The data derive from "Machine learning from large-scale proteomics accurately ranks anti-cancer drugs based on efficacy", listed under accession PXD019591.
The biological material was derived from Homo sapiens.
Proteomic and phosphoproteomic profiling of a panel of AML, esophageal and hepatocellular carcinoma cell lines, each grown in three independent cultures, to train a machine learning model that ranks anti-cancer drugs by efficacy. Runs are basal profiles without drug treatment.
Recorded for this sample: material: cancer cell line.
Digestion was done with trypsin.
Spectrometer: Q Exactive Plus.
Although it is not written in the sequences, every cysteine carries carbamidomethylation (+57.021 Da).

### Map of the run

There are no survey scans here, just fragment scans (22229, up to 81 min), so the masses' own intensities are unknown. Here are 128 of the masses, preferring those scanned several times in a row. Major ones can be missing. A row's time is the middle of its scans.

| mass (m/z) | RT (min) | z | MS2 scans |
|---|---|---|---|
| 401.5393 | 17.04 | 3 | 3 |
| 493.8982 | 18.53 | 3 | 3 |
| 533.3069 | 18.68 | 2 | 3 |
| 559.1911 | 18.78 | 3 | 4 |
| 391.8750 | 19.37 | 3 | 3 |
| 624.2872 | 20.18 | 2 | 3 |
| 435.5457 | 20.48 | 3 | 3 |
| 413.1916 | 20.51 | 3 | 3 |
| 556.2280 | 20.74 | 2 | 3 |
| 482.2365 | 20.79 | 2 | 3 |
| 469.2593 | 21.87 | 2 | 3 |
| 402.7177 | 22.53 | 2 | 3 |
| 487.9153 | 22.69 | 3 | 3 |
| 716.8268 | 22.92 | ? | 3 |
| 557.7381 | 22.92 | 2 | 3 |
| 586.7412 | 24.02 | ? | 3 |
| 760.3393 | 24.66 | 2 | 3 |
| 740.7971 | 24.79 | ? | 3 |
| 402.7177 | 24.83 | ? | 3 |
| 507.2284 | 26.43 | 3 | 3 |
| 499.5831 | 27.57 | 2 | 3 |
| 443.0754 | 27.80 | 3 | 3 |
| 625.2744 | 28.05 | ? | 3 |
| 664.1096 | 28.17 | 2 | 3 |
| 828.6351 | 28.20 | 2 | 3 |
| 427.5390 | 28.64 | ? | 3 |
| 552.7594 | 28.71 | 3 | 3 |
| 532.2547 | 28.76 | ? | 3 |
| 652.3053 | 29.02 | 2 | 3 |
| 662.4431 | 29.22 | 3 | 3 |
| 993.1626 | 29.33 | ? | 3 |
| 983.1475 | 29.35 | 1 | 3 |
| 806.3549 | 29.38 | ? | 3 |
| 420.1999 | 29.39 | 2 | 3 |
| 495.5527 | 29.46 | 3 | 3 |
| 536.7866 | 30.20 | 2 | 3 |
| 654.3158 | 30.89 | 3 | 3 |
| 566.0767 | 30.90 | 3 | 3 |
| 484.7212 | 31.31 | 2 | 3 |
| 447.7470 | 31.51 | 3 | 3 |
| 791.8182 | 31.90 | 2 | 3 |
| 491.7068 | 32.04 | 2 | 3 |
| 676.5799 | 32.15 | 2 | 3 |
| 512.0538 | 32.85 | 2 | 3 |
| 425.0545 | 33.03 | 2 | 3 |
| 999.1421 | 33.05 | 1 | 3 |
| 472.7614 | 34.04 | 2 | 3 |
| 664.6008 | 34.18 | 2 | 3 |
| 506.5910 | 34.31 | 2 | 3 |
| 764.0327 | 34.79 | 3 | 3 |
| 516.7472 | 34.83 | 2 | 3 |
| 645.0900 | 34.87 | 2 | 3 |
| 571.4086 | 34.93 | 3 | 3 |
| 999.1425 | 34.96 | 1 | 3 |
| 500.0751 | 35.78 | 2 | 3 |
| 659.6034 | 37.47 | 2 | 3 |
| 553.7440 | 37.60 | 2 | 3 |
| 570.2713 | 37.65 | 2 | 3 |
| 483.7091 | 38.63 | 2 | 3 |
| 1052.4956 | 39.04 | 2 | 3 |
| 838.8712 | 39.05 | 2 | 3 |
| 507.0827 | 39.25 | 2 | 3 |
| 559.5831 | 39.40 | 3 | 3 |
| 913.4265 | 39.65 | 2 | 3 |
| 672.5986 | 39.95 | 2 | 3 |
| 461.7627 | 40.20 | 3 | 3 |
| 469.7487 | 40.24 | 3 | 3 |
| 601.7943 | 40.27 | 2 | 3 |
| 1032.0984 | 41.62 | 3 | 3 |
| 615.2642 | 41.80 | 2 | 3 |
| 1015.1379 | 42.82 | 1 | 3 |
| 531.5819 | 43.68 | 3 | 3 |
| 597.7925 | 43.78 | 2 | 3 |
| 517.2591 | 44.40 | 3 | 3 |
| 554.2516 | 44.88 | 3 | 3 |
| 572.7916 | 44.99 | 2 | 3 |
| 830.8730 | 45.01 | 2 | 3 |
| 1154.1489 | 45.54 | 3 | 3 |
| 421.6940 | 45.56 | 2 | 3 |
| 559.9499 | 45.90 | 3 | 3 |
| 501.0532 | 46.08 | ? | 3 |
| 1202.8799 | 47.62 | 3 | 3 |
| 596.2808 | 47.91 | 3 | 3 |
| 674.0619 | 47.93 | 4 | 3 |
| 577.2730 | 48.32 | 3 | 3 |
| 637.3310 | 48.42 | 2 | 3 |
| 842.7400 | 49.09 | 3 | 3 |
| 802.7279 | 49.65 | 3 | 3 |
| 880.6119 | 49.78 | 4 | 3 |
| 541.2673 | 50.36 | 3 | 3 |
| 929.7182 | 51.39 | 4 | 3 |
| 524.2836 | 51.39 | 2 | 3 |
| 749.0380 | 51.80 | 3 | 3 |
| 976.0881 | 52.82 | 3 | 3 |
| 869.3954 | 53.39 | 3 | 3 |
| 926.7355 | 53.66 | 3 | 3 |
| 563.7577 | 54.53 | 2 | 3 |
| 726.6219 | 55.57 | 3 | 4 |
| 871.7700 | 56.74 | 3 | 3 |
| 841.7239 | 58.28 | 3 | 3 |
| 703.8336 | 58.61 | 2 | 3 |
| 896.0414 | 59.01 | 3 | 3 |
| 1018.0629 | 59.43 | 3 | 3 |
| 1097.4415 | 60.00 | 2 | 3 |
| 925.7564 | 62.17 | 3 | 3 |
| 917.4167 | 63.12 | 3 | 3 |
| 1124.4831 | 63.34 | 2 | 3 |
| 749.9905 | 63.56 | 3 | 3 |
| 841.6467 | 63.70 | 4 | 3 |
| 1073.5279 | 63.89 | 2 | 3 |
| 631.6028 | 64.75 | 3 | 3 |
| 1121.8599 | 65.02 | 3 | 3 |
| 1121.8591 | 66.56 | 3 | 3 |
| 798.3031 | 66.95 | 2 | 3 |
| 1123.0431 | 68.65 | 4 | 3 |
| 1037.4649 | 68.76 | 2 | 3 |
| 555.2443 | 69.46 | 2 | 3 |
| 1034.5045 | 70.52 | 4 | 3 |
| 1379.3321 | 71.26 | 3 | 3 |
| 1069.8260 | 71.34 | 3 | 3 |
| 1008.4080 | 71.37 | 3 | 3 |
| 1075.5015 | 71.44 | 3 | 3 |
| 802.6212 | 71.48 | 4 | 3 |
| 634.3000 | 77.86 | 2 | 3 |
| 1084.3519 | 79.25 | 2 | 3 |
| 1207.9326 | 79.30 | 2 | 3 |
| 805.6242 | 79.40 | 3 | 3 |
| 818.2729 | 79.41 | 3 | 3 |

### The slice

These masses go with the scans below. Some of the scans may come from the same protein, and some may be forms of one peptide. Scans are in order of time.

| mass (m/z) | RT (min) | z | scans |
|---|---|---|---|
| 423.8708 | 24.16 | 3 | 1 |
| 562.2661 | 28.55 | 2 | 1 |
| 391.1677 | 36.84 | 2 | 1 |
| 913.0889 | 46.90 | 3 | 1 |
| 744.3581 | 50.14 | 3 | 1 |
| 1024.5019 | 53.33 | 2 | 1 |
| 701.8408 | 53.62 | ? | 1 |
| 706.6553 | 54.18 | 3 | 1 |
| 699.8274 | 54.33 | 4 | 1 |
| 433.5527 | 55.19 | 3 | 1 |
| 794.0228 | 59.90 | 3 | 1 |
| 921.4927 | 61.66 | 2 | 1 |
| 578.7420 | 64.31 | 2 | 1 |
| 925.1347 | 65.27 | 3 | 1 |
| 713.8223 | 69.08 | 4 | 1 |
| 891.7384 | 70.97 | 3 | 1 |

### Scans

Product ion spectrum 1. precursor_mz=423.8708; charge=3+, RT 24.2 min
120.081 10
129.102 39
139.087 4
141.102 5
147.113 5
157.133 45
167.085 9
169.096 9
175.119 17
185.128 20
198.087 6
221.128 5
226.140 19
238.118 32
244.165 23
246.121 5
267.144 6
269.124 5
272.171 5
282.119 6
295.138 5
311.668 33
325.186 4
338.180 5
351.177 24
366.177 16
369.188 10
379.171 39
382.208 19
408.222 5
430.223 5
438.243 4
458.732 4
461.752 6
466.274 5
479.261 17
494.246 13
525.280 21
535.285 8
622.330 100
Top candidate: ALAGS[Phospho]PAPSGHPK [0.99]
Matched peaks: 622.33 (y6); 157.13 (a2); 129.10 (y1-H2O); 379.17 (int(PSGH)); 311.67 (y6(2+)); 244.17 (y2); 525.28 (y5); 185.13 (b2); 382.21 (b5-H3PO4); 479.26 (b6-H3PO4); 169.10 (int(PA)); 282.12 (int(SGH)); 430.22 (y9-H3PO4(2+)); 141.10 (int(PA-CO)); 338.18 (y7-H2O(2+)); 147.11 (y1); 438.24 (y4); 458.73 (y10-H3PO4(2+))

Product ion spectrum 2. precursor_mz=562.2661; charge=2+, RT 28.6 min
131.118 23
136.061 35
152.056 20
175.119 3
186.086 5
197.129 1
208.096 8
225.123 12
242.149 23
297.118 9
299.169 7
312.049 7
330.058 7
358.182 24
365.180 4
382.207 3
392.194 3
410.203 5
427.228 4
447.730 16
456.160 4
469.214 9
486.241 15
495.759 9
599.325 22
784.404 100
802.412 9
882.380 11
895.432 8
Top candidate: LQGQLQGGS[Phospho]R [0.99]
Matched peaks: 784.40 (y8-H3PO4); 358.18 (y4-H3PO4); 242.15 (b2); 599.33 (y6-H3PO4); 486.24 (y5-H3PO4); 225.12 (b2-NH3); 882.38 (y8); 299.17 (b3); 410.20 (b4-NH3); 186.09 (int(QG)); 456.16 (y4); 427.23 (b4); 175.12 (y1)

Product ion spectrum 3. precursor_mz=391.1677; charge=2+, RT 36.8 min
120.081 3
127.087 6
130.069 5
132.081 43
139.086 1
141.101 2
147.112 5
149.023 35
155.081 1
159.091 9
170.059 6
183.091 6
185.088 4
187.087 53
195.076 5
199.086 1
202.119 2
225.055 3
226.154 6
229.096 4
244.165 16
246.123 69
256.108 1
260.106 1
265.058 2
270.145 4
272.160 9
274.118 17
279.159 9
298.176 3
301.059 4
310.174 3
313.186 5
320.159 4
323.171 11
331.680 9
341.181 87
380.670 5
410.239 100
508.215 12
Top candidate: not identified

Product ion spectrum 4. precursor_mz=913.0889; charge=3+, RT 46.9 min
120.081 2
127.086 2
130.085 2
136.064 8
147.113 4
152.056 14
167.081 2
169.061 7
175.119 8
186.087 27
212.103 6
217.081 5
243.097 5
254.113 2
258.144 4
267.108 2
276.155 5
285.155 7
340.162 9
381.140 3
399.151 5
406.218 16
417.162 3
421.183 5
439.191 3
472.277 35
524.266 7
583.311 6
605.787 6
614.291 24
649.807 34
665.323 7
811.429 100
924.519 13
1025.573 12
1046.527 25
Top candidate: GQVSQETLSEEASS[Phospho]QATLPNQPVEK [0.25]; else GQVSQETLSEEAS[Phospho]SQATLPNQPVEK [0.20]; else GQVS[Phospho]QETLSEEASSQATLPNQPVEK [0.15]; else GQVSQETLS[Phospho]EEASSQATLPNQPVEK [0.15]
Matched peaks, assuming the first: 811.43 (y7); 472.28 (y4); 186.09 (b2); 406.22 (y7(2+)); 924.52 (y8); 1025.57 (y9); 340.16 (int(PNQ)); 665.32 (int(PNQPVE)); 169.06 (b2-NH3); 285.16 (b3); 583.31 (y5-NH3); 212.10 (int(PN)); 276.16 (y2); 217.08 (int(SE)); 258.14 (y2-H2O); 147.11 (y1); 417.16 (int(SEEA)); 130.09 (y1-NH3)

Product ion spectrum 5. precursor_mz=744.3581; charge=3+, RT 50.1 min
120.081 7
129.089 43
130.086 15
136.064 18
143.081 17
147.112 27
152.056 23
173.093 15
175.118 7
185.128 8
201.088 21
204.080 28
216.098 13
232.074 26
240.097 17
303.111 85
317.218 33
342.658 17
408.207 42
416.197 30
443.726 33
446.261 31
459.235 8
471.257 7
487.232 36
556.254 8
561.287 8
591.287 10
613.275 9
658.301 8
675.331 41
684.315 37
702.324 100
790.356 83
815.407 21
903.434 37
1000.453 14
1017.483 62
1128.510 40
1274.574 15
Top candidate: CAALASQIAAEQNLDNDEGLK [0.99]
Matched peaks: 702.32 (b7); 303.11 (b3); 790.36 (y7); 1017.48 (y9); 675.33 (y6); 1128.51 (y10-NH3); 684.32 (b7-H2O); 903.43 (y8); 487.23 (b5); 317.22 (y3); 446.26 (y4); 416.20 (b4); 204.08 (a2); 147.11 (y1); 232.07 (b2); 815.41 (b8); 201.09 (int(AE)); 143.08 (int(AA)); 1274.57 (y11); 173.09 (int(AE-CO)); 130.09 (y1-NH3); 1000.45 (y9-NH3); 216.10 (int(SQ)); 561.29 (y5); 658.30 (y6-NH3); 185.13 (int(AL)); 556.25 (b6-H2O); 459.24 (a5)

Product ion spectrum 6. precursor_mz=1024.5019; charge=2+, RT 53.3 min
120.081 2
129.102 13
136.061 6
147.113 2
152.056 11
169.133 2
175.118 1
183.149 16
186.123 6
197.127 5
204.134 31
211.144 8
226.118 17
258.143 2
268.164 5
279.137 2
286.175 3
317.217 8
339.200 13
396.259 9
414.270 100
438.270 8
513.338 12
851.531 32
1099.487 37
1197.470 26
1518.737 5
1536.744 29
Top candidate: KATNES[Phospho]EDEIPQLVPIGK [0.60]; else KAT[Phospho]NESEDEIPQLVPIGK [0.30]
Matched peaks, assuming the first: 414.27 (y4); 1099.49 (b10-H3PO4); 851.53 (y8); 204.13 (y2); 1536.74 (b14-H3PO4); 1197.47 (b10); 226.12 (int(PQ)); 183.15 (int(IP-CO)); 339.20 (int(IPQ)); 129.10 (y1-H2O); 513.34 (y5); 396.26 (y4-H2O); 438.27 (int(PQLV)); 317.22 (y3); 211.14 (int(IP)); 186.12 (y2-H2O); 197.13 (int(VP)); 268.16 (int(PIG)); 169.13 (int(VP-CO)); 147.11 (y1)

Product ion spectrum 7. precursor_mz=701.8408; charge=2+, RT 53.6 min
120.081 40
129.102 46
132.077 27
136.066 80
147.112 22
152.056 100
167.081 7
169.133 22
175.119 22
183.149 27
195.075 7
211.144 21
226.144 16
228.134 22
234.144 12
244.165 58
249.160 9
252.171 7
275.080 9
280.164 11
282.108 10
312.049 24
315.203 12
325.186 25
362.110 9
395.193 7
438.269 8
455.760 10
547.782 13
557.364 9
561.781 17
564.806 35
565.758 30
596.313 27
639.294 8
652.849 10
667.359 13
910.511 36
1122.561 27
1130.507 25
Top candidate: LPS[Phospho]DPFTHLAPK [0.99]
Matched peaks: 244.17 (y2); 129.10 (y1-H2O); 120.08 (imm(F)); 910.51 (y8); 596.31 (y11-H3PO4(2+)); 183.15 (a2); 325.19 (y6-NH3(2+)); 147.11 (y1); 211.14 (b2); 667.36 (int(PFTHLA)); 547.78 (y10-H3PO4(2+)); 315.20 (y3); 280.16 (b3-H3PO4); 652.85 (p-H3PO4(2+)); 455.76 (y8(2+)); 395.19 (b4-H3PO4)

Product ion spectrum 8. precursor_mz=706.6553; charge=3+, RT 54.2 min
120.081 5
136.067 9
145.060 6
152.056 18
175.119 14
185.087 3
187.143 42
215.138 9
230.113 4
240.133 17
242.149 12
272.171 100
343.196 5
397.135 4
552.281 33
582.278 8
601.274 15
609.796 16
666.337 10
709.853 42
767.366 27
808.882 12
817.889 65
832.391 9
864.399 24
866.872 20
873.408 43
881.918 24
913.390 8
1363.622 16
Top candidate: unidentified

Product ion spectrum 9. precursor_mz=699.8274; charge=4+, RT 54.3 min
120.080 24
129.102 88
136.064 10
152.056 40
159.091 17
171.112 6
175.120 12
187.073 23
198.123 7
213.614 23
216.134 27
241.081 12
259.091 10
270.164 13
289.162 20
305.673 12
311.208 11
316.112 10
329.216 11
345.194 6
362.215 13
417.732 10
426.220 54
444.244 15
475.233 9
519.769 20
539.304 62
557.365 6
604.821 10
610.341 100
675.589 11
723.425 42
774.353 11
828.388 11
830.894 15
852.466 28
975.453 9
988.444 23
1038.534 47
Top candidate: SKLDWES[Phospho]FKEEEGIGEELAIHNR [0.98]
Matched peaks: 610.34 (y5); 539.30 (y4); 426.22 (y3); 1038.53 (y9); 723.43 (y6); 852.47 (y7); 216.13 (b2); 120.08 (imm(F)); 988.44 (b17-H3PO4(2+)); 213.61 (y3(2+)); 289.16 (y2); 519.77 (y9(2+)); 159.09 (imm(W)); 830.89 (b14-H3PO4(2+)); 444.24 (b4); 362.22 (y6(2+)); 305.67 (y5(2+)); 175.12 (y1); 241.08 (int(EE-H2O)); 329.22 (b3); 774.35 (b13-H3PO4(2+)); 311.21 (b3-H2O); 828.39 (b7-H3PO4); 259.09 (int(EE)); 417.73 (y7-H2O(2+)); 316.11 (int(EEG)); 604.82 (y11(2+)); 975.45 (b8-H3PO4); 198.12 (b2-H2O); 171.11 (int(GI))

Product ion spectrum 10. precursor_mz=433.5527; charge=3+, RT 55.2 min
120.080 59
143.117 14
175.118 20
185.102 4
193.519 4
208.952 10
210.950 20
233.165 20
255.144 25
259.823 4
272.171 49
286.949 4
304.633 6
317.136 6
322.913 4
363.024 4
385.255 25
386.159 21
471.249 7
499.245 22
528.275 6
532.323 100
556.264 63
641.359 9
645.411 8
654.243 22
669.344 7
Top candidate: RCS[Phospho]LGIFLPR [0.99]
Matched peaks: 532.32 (y4); 556.26 (b5-H3PO4); 120.08 (imm(F)); 272.17 (y2); 385.26 (y3); 255.14 (y2-NH3); 654.24 (b5); 499.25 (b4-H3PO4); 386.16 (b3-H3PO4); 175.12 (y1); 645.41 (y5); 669.34 (b6-H3PO4); 317.14 (b2)

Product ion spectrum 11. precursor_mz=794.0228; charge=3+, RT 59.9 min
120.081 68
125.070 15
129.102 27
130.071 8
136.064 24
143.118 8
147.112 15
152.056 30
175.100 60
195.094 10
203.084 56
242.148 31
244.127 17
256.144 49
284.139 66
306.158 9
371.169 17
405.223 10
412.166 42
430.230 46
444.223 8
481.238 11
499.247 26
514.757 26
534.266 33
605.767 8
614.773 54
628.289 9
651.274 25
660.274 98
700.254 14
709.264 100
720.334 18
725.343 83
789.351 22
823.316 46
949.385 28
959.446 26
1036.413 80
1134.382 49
Top candidate: MAIQVDKFNFESFPES[Phospho]PGEK [0.90]
Matched peaks: 725.34 (y7-H3PO4); 120.08 (imm(F)); 203.08 (b2); 823.32 (y7); 430.23 (y4); 412.17 (y7(2+)); 129.10 (y1-H2O); 499.25 (y5-H3PO4); 959.45 (y9-H3PO4); 147.11 (y1); 628.29 (y6-H3PO4); 444.22 (b4)

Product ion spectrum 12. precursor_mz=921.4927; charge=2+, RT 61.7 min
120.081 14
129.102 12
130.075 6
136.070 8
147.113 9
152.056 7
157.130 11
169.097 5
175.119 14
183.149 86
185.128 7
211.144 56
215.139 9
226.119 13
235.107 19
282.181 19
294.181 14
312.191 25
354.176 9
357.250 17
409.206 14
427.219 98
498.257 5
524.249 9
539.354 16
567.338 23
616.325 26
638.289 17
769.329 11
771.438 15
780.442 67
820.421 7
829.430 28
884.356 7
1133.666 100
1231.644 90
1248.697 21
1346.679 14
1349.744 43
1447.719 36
Top candidate: LAPITDPQQLQLS[Phospho]PLK [0.99]
Matched peaks: 1133.67 (y10-H3PO4); 427.22 (int(PITD)); 1231.64 (y10); 183.15 (int(PI-CO)); 780.44 (y14-H3PO4(2+)); 211.14 (int(PI)); 1349.74 (y12-H3PO4); 1447.72 (y12); 829.43 (y14(2+)); 616.33 (y10(2+)); 312.19 (int(PIT)); 567.34 (y10-H3PO4(2+)); 1248.70 (y11-H3PO4); 282.18 (b3); 357.25 (y3); 539.35 (y5-H3PO4); 294.18 (int(PIT-H2O)); 1346.68 (y11); 226.12 (int(PQ)); 129.10 (y1-H2O); 524.25 (y4); 354.18 (int(PQQ)); 215.14 (int(IT)); 147.11 (y1); 820.42 (y14-H2O(2+)); 185.13 (b2); 169.10 (int(AP))

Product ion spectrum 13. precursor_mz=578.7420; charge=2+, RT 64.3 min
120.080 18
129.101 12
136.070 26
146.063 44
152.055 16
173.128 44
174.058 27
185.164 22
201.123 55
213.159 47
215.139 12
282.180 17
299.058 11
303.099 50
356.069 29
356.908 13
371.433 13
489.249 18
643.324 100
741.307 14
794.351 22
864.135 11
Top candidate: [Acetyl]-MEIPGS[Phospho]LCK [0.85]
Matched peaks: 643.32 (y6-H3PO4); 303.10 (b2); 146.06 (a1); 174.06 (b1); 489.25 (y4-H3PO4); 741.31 (y6); 129.10 (y1-H2O)

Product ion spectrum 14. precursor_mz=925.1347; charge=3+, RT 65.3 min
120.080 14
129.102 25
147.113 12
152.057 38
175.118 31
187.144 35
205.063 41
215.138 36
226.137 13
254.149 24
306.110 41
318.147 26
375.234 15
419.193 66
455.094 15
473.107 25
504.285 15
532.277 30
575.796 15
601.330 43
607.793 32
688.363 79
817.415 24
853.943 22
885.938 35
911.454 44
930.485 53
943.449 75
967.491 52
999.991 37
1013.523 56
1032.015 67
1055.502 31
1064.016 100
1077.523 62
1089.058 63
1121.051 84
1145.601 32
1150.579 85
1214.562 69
Top candidate: no peptide assigned

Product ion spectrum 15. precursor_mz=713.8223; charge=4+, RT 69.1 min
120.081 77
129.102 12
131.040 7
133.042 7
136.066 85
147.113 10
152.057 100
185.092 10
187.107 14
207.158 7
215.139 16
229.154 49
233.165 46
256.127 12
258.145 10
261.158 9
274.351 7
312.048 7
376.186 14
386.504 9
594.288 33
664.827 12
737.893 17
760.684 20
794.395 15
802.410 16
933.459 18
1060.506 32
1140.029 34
Top candidate: LFDVCGS[Phospho]QDFESDLDRLKEEIEK [0.90]
Matched peaks: 120.08 (imm(F)); 233.17 (a2); 1060.51 (y18-H3PO4(2+)); 933.46 (y15(2+)); 737.89 (y12(2+)); 802.41 (y13(2+)); 376.19 (b3); 129.10 (y1-H2O); 258.15 (y2-H2O); 147.11 (y1); 261.16 (b2); 133.04 (imm(C(cam)))

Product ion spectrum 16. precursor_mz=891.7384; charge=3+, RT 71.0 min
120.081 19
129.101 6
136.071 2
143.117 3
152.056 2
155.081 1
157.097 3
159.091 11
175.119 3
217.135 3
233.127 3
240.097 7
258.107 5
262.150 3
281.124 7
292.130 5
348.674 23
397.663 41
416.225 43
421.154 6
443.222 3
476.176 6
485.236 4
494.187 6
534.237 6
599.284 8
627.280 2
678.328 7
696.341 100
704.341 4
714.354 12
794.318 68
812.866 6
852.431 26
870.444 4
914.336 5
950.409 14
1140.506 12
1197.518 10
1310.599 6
Top candidate: SGFSDPYCLLGIEQGVGVPGGS[Phospho]PGSR [0.90]
Matched peaks: 696.34 (y8-H3PO4); 794.32 (y8); 416.23 (y4); 397.66 (y8(2+)); 852.43 (y10-H3PO4); 348.67 (y8-H3PO4(2+)); 120.08 (imm(F)); 950.41 (y10); 1140.51 (b10); 1197.52 (b11); 599.28 (y7-H3PO4); 240.10 (int(EQ-H2O)); 129.10 (int(GV-CO)); 421.15 (int(PYC)); 494.19 (b5); 1310.60 (b12); 534.24 (int(PYCL)); 476.18 (b5-H2O); 914.34 (b8); 292.13 (b3); 258.11 (int(EQ)); 704.34 (int(PYCLLG)); 175.12 (y1); 262.15 (y2); 157.10 (int(GV)); 155.08 (int(PG))

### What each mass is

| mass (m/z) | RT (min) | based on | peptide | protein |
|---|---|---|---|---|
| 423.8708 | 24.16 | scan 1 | ALAGS[Phospho]PAPSGHPK | OGFR |
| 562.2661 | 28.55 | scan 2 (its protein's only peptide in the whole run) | LQGQLQGGS[Phospho]R | COG5 (rests on one peptide) |
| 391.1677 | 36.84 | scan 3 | unassigned | - |
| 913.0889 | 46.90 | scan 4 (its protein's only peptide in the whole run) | GQVSQETLSEEASS[Phospho]QATLPNQPVEK (only a guess) | FANCI, if the peptide is right (rests on one peptide) |
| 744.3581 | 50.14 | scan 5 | CAALASQIAAEQNLDNDEGLK | PDCD6IP |
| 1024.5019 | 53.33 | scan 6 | KATNES[Phospho]EDEIPQLVPIGK (site uncertain) | RSL1D1 |
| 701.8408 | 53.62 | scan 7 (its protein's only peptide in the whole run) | LPS[Phospho]DPFTHLAPK | DICER1 (rests on one peptide) |
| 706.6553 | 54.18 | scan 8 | unassigned | - |
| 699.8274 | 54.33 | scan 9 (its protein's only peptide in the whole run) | SKLDWES[Phospho]FKEEEGIGEELAIHNR | CFDP1 (rests on one peptide) |
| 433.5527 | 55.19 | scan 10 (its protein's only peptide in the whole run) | RCS[Phospho]LGIFLPR | KNL1 (rests on one peptide) |
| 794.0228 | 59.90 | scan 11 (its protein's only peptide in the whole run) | MAIQVDKFNFESFPES[Phospho]PGEK | TRAPPC9 (rests on one peptide) |
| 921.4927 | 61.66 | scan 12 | LAPITDPQQLQLS[Phospho]PLK | RRM2 |
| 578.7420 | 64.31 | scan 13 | [Acetyl]-MEIPGS[Phospho]LCK | PAPSS1 |
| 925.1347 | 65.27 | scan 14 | unassigned | - |
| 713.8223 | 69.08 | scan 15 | LFDVCGS[Phospho]QDFESDLDRLKEEIEK | RAD50 |
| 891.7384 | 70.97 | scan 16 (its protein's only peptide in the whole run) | SGFSDPYCLLGIEQGVGVPGGS[Phospho]PGSR | UNC13D (rests on one peptide) |